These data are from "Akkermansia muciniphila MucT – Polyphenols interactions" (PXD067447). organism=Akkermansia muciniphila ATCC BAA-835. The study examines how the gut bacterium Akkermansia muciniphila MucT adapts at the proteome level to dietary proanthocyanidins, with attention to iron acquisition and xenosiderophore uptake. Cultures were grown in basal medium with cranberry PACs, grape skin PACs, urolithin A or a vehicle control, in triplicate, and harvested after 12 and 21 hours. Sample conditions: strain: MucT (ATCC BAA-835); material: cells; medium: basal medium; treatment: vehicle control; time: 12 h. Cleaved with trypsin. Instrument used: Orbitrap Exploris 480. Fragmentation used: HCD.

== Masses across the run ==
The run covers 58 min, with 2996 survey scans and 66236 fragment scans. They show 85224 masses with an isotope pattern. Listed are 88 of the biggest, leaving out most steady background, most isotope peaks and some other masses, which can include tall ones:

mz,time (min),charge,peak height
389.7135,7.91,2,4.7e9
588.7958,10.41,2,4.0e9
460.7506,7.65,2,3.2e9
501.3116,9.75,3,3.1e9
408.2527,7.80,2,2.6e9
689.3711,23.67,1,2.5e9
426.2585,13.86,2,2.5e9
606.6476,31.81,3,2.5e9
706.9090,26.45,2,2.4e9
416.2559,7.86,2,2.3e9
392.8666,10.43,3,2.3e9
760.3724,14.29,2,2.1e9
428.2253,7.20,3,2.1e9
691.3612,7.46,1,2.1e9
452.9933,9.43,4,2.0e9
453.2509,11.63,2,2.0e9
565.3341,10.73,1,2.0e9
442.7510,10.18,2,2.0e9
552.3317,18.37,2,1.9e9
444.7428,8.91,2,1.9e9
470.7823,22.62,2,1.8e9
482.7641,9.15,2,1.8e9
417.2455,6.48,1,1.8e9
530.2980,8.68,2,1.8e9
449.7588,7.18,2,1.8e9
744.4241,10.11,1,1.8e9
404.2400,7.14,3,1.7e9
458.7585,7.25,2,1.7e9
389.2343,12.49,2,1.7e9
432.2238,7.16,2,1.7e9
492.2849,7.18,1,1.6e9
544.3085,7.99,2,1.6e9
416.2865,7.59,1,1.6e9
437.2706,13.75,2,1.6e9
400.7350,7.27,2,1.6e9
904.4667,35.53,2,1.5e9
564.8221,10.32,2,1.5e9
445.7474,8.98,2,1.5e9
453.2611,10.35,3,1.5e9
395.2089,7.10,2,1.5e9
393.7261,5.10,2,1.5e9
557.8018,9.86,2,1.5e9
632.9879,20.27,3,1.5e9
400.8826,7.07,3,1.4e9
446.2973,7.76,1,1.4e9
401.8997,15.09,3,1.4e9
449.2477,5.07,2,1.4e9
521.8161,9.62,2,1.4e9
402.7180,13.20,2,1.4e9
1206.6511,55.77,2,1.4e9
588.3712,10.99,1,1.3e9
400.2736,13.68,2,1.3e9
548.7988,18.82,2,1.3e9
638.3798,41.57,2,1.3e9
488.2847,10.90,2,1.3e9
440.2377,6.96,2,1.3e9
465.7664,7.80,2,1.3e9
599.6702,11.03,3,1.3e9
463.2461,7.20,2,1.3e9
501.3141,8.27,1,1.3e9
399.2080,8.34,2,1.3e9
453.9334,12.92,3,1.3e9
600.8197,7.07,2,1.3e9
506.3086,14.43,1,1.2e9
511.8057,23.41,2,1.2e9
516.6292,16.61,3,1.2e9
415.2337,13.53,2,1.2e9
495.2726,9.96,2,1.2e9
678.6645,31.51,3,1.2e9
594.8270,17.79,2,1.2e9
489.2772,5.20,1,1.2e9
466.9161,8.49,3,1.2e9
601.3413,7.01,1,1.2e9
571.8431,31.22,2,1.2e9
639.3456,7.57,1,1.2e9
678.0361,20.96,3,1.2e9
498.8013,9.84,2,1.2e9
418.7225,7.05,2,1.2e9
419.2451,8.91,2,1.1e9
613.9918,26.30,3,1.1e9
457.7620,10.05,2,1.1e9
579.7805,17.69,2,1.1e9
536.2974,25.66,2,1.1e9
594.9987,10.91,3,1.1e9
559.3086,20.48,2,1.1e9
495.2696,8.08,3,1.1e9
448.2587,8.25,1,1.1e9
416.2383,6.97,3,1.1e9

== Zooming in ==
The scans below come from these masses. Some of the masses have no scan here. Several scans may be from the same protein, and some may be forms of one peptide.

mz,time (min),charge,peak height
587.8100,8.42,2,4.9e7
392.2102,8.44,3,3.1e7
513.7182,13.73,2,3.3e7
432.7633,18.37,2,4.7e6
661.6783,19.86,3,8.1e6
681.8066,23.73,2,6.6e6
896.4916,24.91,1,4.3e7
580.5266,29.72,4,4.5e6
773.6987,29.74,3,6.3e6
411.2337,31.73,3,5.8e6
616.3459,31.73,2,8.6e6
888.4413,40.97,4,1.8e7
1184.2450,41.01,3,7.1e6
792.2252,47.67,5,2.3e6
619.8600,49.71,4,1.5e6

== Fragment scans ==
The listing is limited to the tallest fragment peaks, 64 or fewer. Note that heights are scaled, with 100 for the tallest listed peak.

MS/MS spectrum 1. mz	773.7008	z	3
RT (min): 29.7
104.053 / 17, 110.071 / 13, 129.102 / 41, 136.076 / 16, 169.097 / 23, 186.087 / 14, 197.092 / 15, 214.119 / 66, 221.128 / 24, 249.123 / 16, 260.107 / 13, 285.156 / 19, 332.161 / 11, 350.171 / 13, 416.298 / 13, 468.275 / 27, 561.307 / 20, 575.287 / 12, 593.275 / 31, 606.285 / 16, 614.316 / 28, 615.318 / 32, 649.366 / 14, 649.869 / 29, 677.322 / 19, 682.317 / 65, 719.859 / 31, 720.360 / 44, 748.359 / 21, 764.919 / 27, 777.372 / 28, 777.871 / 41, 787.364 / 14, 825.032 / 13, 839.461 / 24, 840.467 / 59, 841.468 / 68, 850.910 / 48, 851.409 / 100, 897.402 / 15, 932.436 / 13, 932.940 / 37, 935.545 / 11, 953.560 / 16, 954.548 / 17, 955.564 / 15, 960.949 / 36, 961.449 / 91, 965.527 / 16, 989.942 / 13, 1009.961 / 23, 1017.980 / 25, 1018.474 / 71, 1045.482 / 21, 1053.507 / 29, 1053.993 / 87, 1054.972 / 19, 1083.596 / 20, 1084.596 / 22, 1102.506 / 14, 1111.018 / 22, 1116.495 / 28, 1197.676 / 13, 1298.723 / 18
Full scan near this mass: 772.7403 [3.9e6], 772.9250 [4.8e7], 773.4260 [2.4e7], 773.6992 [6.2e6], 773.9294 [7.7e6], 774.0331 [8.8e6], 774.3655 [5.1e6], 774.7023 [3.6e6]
Proposed peptide: VNANGYFDAMDADARYELRK [almost certain, 99%]
Peak identities: 104.053 imm(M), 129.102 y1-H2O, 136.076 imm(Y), 197.092 b2-NH3, 214.119 b2, 285.156 b3, 416.298 y3, 468.275 y7²⁺, 561.307 y9²⁺, 719.859 y12²⁺, 720.360 y12²⁺ M+1, 777.372 y13²⁺, 777.871 y13²⁺ M+1, 850.910 y14²⁺, 932.436 y15²⁺, 935.545 y7, 960.949 y16²⁺, 1017.980 y17²⁺

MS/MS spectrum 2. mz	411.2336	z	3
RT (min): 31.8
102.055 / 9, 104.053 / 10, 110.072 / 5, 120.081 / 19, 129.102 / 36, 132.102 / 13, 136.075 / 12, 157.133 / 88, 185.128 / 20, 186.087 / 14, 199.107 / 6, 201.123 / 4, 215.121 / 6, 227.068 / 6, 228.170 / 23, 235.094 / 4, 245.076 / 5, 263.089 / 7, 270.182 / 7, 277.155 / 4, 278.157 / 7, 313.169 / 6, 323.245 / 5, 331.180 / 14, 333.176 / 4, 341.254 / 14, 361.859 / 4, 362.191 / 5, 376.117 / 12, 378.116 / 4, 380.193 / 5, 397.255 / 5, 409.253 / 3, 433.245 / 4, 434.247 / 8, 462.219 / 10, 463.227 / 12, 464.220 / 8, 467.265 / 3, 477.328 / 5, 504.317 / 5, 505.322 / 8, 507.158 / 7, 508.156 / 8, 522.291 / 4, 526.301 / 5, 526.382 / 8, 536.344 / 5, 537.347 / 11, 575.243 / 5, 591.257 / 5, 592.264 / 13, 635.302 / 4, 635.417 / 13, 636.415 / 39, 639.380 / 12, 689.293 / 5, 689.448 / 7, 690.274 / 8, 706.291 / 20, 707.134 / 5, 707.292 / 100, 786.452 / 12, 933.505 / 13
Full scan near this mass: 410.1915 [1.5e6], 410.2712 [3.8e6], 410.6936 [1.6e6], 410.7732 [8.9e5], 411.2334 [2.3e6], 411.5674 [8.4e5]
Proposed peptide: IGQFFLEHLK [highly likely, 90%]
Peak identities: 102.055 imm(E), 110.072 imm(H), 120.081 imm(F), 129.102 y1-H2O, 397.255 y3, 467.265 y7²⁺, 522.291 y8-H2O²⁺, 526.301 y4, 639.380 y5, 786.452 y6, 933.505 y7

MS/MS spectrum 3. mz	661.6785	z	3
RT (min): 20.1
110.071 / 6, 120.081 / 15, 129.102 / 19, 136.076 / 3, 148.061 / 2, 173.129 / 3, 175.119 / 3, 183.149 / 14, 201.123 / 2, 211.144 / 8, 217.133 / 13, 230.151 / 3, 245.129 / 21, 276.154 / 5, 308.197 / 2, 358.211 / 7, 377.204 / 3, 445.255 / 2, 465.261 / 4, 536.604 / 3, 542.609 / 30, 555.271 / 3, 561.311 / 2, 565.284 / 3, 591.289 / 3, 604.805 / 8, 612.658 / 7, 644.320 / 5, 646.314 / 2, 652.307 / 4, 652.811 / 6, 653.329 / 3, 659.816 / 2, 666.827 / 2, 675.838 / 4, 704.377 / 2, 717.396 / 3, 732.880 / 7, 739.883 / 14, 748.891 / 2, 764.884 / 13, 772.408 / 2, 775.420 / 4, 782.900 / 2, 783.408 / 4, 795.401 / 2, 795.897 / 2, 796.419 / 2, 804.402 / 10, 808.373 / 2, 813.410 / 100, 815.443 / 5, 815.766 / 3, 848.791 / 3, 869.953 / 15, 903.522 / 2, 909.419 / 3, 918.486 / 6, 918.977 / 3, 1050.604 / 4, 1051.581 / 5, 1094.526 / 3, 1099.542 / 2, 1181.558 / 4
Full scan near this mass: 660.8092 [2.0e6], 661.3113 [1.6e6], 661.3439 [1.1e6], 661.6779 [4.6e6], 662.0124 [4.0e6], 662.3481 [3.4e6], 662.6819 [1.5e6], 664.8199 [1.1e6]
Proposed peptide: FPLPPLHSGKTNESTTKE [almost certain, 99%]
Peak identities: 110.071 imm(H), 120.081 imm(F), 148.061 y1, 183.149 int PL-CO, 211.144 int PL, 217.133 a2, 230.151 int KT, 245.129 b2, 276.154 y2, 308.197 int PLP, 358.211 b3, 377.204 y3, 445.255 b8²⁺, 542.609 y15³⁺, 565.284 y5, 591.289 y11²⁺, 612.658 y17³⁺, 659.816 y12²⁺, 764.884 y14²⁺, 795.401 b15-NH3²⁺, 795.897 b15-NH3²⁺ M+1, 804.402 y15-H2O²⁺, 808.373 y7, 813.410 y15²⁺, 869.953 y16²⁺, 909.419 y8, 918.486 b17²⁺, 1094.526 y10, 1181.558 y11

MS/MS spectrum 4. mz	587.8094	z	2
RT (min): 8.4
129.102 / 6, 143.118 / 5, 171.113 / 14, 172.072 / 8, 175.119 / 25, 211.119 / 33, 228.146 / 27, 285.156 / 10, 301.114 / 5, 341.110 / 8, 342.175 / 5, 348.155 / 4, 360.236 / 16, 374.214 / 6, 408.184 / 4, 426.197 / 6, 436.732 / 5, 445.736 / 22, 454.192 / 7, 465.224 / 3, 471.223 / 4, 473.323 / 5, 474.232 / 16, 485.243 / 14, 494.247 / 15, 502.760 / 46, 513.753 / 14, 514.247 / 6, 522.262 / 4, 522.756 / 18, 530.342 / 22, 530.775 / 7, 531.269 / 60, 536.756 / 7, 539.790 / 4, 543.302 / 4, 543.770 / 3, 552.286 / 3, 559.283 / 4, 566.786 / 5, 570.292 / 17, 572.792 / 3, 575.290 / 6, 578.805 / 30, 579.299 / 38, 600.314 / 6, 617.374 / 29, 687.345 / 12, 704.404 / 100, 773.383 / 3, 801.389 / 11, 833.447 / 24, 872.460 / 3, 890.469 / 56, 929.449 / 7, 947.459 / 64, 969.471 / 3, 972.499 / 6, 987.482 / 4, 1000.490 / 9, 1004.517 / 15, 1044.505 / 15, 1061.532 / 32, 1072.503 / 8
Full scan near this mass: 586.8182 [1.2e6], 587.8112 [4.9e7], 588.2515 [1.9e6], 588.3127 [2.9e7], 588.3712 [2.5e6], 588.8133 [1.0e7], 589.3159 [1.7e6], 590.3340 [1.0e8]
Proposed peptide: LGNNSDTGIRK [highly likely, 85%]
Peak identities: 129.102 y1-H2O, 143.118 a2, 171.113 b2, 172.072 int GN, 285.156 b3, 436.732 y8-H2O²⁺, 445.736 y8²⁺, 473.323 y4, 494.247 y9-NH3²⁺, 502.760 y9²⁺, 522.262 y10-H2O²⁺, 522.756 y10-NH3²⁺, 531.269 y10²⁺, 578.805 precursor-H2O²⁺, 579.299 precursor-NH3²⁺, 872.460 y8-H2O, 890.469 y8, 987.482 y9-NH3, 1004.517 y9, 1044.505 y10-NH3, 1061.532 y10
Further peaks fit a co-eluting peptide: ARPYSPEQAR, charge 2, m/z 587.80; its peaks: 175.119 y1, 228.146 b2, 374.214 y3, 575.290 b5, 600.314 y5, 687.345 y6, 801.389 b7, 929.449 b8, 947.459 y8, 1000.490 b9

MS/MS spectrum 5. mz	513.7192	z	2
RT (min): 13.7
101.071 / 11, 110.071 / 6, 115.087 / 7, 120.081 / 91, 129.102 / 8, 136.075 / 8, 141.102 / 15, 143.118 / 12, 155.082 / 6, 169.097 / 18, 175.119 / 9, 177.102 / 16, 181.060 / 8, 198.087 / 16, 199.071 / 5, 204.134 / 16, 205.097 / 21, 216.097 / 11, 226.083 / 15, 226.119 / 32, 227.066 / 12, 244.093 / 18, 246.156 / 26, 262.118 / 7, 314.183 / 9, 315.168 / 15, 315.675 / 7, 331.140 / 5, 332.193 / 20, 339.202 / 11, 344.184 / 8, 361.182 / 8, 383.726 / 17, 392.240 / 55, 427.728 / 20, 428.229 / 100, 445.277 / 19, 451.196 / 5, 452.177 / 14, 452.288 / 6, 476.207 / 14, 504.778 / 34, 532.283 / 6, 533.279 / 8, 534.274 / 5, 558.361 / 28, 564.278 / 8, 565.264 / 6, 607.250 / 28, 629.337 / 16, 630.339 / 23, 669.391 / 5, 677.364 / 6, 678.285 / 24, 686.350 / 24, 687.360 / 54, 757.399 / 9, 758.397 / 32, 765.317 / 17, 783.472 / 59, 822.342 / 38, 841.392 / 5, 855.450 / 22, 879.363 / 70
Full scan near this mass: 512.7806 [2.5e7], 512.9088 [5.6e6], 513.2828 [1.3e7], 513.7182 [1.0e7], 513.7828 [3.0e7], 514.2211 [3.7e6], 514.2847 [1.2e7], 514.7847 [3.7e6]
Proposed peptide: FGGSAMDDAR [almost certain, 99%]
Peak identities: 120.081 imm(F), 175.119 y1, 177.102 a2, 198.087 int GSA-H2O, 205.097 b2, 216.097 int GSA, 246.156 y2, 262.118 b3, 331.140 b4-H2O, 361.182 y3, 476.207 y4, 607.250 y5, 678.285 y6, 765.317 y7, 822.342 y8, 879.363 y9
Further peaks fit a co-eluting peptide: QDPQLIQGK, charge 2, m/z 513.78; its peaks: 204.134 y2, 244.093 b2, 332.193 y3, 445.277 y4, 558.361 y5, 783.472 y7

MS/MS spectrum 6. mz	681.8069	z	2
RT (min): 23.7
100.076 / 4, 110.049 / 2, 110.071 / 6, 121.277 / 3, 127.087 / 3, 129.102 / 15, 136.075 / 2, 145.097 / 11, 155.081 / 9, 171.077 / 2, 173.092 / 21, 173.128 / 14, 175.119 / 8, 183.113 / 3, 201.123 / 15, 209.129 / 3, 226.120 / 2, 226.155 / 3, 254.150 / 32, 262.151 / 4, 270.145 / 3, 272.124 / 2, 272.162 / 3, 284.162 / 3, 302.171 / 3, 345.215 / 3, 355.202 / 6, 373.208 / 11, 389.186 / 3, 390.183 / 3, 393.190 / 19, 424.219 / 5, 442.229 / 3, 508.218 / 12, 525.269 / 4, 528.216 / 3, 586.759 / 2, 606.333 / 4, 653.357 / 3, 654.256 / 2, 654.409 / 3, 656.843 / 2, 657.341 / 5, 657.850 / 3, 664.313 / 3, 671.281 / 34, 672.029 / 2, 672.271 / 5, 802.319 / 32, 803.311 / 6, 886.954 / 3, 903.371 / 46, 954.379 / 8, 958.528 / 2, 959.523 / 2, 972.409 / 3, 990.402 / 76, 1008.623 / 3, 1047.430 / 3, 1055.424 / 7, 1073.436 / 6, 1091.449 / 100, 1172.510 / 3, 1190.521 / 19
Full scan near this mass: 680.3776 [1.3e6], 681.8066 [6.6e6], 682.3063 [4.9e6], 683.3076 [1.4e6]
Proposed peptide: ATVTSTMYDMSR [almost certain, 99%]
Peak identities: 136.075 imm(Y), 145.097 a2, 155.081 b2-H2O, 173.092 b2, 173.128 int TV-CO, 175.119 y1, 183.113 int TV-H2O, 201.123 int TV, 254.150 b3-H2O, 262.151 y2, 272.162 b3, 284.162 int TVT-H2O, 302.171 int TVT, 345.215 a4, 355.202 b4-H2O, 373.208 b4, 393.190 y3, 442.229 b5-H2O, 508.218 y4, 586.759 y10-H2O²⁺, 654.256 y5-NH3, 671.281 y5, 802.319 y6, 903.371 y7, 990.402 y8, 1073.436 y9-H2O, 1091.449 y9, 1172.510 y10-H2O, 1190.521 y10

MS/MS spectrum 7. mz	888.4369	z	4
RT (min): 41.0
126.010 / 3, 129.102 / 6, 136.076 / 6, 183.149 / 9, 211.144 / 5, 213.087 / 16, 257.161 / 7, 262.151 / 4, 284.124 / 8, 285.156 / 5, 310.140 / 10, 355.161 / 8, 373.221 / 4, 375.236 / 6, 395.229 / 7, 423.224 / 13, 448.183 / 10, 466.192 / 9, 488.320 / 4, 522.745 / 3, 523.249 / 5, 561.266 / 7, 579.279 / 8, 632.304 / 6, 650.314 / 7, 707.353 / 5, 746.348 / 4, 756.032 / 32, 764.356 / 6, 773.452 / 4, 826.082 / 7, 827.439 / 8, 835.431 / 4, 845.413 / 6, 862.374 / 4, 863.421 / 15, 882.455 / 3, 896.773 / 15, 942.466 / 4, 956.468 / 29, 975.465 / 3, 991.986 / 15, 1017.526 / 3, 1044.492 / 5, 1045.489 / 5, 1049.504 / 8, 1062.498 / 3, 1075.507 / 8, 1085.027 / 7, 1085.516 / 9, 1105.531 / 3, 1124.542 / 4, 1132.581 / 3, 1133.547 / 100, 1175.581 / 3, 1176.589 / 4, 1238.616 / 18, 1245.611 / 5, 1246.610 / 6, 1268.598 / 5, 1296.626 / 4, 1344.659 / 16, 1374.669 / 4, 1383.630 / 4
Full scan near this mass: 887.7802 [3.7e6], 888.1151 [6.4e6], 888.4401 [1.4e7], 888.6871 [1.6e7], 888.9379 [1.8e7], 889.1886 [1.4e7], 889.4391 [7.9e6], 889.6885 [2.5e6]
Proposed peptide: SGSYALAGGVPDPLPADAPGFVKDYYDYYKTPR [almost certain, 99%]
Peak identities: 136.076 imm(Y), 183.149 int PL-CO, 211.144 int PL, 213.087 int PD, 284.124 int PAD, 285.156 int AGGV, 310.140 int PDP, 355.161 int PADA, 373.221 y3, 423.224 int PDPL, 448.183 b5-H2O, 466.192 b5, 561.266 b6-H2O, 579.279 b6, 632.304 b7-H2O, 650.314 b7, 746.348 b9-H2O, 756.032 y19³⁺, 764.356 b9, 826.082 y21³⁺, 827.439 y6, 835.431 a10, 845.413 b10-H2O, 863.421 b10, 896.773 y23³⁺, 942.466 y7, 956.468 y15²⁺, 991.986 y16²⁺, 1049.504 y17²⁺, 1075.507 b12, 1085.027 y18²⁺, 1105.531 y8, 1124.542 y19-H2O²⁺, 1133.547 y19²⁺, 1238.616 y21²⁺, 1268.598 y9, 1296.626 b26-NH3²⁺, 1344.659 y23²⁺, 1383.630 y10
Further peaks fit a co-eluting peptide: SSSKDEDILSLLQNNEDGEVILSR, charge 3, m/z 887.78; its peaks: 262.151 y2, 375.236 y3, 488.320 y4, 773.452 y7, 862.374 b8, 975.465 b9, 1017.526 y9, 1062.498 b10, 1175.581 b11, 1245.611 y11

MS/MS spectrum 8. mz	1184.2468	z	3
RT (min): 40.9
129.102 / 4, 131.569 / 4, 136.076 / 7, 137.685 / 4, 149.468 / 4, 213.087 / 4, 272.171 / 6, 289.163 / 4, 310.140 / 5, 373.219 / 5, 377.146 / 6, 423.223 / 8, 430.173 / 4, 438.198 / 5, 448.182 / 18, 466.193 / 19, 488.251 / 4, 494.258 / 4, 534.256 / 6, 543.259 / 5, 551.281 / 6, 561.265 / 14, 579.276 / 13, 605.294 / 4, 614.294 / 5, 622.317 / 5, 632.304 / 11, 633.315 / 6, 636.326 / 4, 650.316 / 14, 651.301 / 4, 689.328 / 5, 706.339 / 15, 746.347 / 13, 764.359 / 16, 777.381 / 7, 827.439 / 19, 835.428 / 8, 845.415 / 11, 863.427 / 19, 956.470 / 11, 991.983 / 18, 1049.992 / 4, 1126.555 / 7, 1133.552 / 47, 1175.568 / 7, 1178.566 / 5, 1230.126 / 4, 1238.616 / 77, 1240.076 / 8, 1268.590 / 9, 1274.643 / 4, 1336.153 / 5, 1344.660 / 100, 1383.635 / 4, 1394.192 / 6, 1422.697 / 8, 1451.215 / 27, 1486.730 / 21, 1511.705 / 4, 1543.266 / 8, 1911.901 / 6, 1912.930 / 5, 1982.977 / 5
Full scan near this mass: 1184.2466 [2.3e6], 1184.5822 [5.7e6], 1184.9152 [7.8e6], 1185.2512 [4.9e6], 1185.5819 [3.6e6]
The same neutral mass as scan 7, in a different charge state and at about the same time. Shared peaks include scan 7's y6, y9, y10, y15²⁺, y16²⁺, y19²⁺, y21²⁺ and y23²⁺.
Proposed peptide: SGSYALAGGVPDPLPADAPGFVKDYYDYYKTPR [almost certain, 99%]
Peak identities: 136.076 imm(Y), 213.087 int PD, 272.171 y2, 310.140 int PDP, 373.219 y3, 377.146 b4-H2O, 423.223 int PDPL, 438.198 a5, 448.182 b5-H2O, 466.193 b5, 494.258 int PLPAD, 551.281 a6, 561.265 b6-H2O, 579.276 b6, 622.317 a7, 632.304 b7-H2O, 650.316 b7, 689.328 b8-H2O, 746.347 b9-H2O, 764.359 b9, 827.439 y6, 835.428 a10, 845.415 b10-H2O, 863.427 b10, 956.470 y15²⁺, 991.983 y16²⁺, 1133.552 y19²⁺, 1178.566 precursor-NH3³⁺, 1238.616 y21²⁺, 1268.590 y9, 1336.153 y23-NH3²⁺, 1344.660 y23²⁺, 1383.635 y10, 1394.192 y24²⁺, 1422.697 y25²⁺, 1451.215 y26²⁺, 1486.730 y27²⁺, 1511.705 y11, 1543.266 y28²⁺, 1911.901 y15, 1982.977 y16

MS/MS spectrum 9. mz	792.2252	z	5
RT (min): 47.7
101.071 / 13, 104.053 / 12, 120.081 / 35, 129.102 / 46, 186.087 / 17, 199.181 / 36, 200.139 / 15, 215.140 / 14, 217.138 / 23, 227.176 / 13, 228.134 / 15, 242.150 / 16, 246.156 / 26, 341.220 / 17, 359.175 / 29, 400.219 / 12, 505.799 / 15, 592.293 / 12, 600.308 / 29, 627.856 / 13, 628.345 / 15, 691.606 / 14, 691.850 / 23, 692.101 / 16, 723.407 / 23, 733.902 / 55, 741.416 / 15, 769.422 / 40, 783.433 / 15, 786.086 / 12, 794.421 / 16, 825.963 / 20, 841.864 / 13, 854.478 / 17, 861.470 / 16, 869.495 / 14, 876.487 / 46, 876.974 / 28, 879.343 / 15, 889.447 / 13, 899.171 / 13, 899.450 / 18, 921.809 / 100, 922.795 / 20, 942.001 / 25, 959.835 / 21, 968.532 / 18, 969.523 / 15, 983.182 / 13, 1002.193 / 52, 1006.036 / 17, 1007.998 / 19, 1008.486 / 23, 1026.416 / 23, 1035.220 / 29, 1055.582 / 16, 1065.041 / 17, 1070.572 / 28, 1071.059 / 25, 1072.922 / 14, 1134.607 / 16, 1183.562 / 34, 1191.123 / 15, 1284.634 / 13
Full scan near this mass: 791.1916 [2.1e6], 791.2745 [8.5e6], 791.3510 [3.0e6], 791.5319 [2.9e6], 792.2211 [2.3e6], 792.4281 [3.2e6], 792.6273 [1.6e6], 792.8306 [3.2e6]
Proposed peptide: LIEQASVIVGALPYLQAYRDKTFLIKFGGSAMDDAR [highly likely, 90%]
Peak identities: 101.071 imm(Q), 104.053 imm(M), 120.081 imm(F), 199.181 a2, 227.176 b2, 228.134 int VGA, 242.150 int GAL, 246.156 y2, 341.220 int IVGA, 723.407 b7-H2O, 741.416 b7, 889.447 y23³⁺, 921.809 y24³⁺, 983.182 y26³⁺, 1002.193 y27³⁺, 1026.416 y10, 1035.220 y28³⁺

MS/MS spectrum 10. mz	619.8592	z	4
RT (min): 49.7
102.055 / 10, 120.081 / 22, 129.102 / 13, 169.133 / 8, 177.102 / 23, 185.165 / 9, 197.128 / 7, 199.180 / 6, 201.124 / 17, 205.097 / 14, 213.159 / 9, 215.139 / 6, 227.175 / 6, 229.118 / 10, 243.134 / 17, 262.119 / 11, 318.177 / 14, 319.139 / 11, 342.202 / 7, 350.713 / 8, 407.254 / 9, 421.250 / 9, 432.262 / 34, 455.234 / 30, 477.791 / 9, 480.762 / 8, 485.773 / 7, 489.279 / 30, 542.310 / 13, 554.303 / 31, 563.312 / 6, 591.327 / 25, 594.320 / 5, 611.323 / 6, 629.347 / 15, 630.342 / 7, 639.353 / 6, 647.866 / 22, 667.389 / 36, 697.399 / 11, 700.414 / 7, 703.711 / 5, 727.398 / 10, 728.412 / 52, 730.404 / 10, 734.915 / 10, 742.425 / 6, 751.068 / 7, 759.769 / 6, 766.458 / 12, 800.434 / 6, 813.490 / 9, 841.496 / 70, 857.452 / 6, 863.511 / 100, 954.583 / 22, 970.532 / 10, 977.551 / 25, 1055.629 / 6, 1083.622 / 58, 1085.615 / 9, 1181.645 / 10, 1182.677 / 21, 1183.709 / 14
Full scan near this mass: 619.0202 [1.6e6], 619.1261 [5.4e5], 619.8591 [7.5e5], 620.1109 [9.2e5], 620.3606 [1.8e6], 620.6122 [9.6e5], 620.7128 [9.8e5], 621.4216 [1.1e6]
Proposed peptide: LMRDIVLLEVLGFNPVIVHGGGK [almost certain, 99%]
Peak identities: 102.055 imm(E), 120.081 imm(F), 129.102 y1-H2O, 169.133 int PV-CO, 177.102 int GF-CO, 185.165 int IV-CO, 197.128 int PV, 199.180 int LL-CO, 201.124 b3²⁺, 205.097 int GF, 213.159 int IV, 215.139 int LE-CO, 227.175 int LL, 229.118 int DI, 243.134 int LE, 262.119 int FN, 318.177 y4, 319.139 int GFN, 342.202 int LEV, 421.250 b7²⁺, 432.262 y9²⁺, 455.234 y5, 477.791 b8²⁺, 480.762 y10-NH3²⁺, 489.279 y10²⁺, 542.310 b9²⁺, 554.303 y6, 591.327 y12²⁺, 611.323 b5-H2O, 629.347 b5, 639.353 y13-NH3²⁺, 647.866 y13²⁺, 667.389 y7, 697.399 y14²⁺, 700.414 a6, 728.412 b6, 766.458 y8, 841.496 b7, 863.511 y9, 954.583 b8, 977.551 y10, 1055.629 a9, 1083.622 b9, 1181.645 y12, 1182.677 b10

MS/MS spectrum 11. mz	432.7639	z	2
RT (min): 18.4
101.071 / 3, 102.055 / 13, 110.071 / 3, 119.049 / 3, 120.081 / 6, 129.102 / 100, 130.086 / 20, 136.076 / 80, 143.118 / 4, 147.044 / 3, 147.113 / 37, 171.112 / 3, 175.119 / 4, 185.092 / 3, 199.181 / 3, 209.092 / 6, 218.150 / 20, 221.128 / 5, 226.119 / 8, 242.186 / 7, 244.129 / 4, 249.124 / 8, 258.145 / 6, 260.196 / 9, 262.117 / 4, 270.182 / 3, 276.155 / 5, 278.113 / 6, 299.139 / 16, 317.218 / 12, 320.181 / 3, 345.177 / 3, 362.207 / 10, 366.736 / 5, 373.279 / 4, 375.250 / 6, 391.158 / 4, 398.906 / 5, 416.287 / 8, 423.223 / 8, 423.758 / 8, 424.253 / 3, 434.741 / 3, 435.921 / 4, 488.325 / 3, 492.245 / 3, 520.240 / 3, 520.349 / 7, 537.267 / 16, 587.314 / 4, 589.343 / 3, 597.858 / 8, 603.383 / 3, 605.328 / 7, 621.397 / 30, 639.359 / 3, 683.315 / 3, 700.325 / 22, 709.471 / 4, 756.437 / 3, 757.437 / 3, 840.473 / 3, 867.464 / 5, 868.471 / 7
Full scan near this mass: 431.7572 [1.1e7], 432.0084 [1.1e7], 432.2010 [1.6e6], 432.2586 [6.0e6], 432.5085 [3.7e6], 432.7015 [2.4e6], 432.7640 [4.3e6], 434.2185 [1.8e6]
Proposed peptide: DKTFLIK [almost certain, 99%]
Peak identities: 120.081 imm(F), 129.102 y1-H2O, 130.086 y1-NH3, 147.113 y1, 226.119 b2-H2O, 242.186 y2-H2O, 244.129 b2, 260.196 y2, 345.177 b3, 362.207 int TFL, 366.736 y6-NH3²⁺, 373.279 y3, 375.250 y6²⁺, 423.758 precursor-H2O²⁺, 424.253 precursor-NH3²⁺, 492.245 b4, 520.349 y4, 587.314 b5-H2O, 603.383 y5-H2O, 605.328 b5, 621.397 y5

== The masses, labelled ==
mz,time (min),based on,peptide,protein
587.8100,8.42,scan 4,LGNNSDTGIRK,AI-2 transport protein TqsA (A0A6N2UWK9)
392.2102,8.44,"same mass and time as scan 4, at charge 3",LGNNSDTGIRK,AI-2 transport protein TqsA (A0A6N2UWK9)
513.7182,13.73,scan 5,FGGSAMDDAR,argB
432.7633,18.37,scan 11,DKTFLIK,argB
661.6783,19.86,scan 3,FPLPPLHSGKTNESTTKE,AI-2 transport protein TqsA (A0A6N2UWK9)
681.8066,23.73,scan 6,ATVTSTMYDMSR,Peptidase S15 (B2UN08)
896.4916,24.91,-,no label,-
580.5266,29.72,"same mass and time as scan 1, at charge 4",VNANGYFDAMDADARYELRK,Peptidase S15 (B2UN08)
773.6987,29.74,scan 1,VNANGYFDAMDADARYELRK,Peptidase S15 (B2UN08)
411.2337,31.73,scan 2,IGQFFLEHLK,Peptidase S15 (B2UN08)
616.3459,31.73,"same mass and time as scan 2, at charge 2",IGQFFLEHLK,Peptidase S15 (B2UN08)
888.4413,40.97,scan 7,SGSYALAGGVPDPLPADAPGFVKDYYDYYKTPR,Peptidase S15 (B2UN08)
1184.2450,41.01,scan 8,SGSYALAGGVPDPLPADAPGFVKDYYDYYKTPR,Peptidase S15 (B2UN08)
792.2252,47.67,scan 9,LIEQASVIVGALPYLQAYRDKTFLIKFGGSAMDDAR,argB
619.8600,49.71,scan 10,LMRDIVLLEVLGFNPVIVHGGGK,argB

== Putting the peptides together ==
- Scans 1, 2, 6, 7 and 8: 4 peptides of Peptidase S15 (Amuc_1801, B2UN08). These scans cover residues 186-217, 229-261 and 350-359 of its 359 residues.
- Scans 3 and 4: 2 peptides of AI-2 transport protein TqsA (tqsA_1, A0A6N2UWK9). These scans cover residues 182-192 and 353-370 of its 370 residues.
- Scans 5, 9, 10 and 11: 4 peptides of Acetylglutamate kinase (argB, B2URE3). These scans cover residues 8-43 and 48-70 of its 297 residues.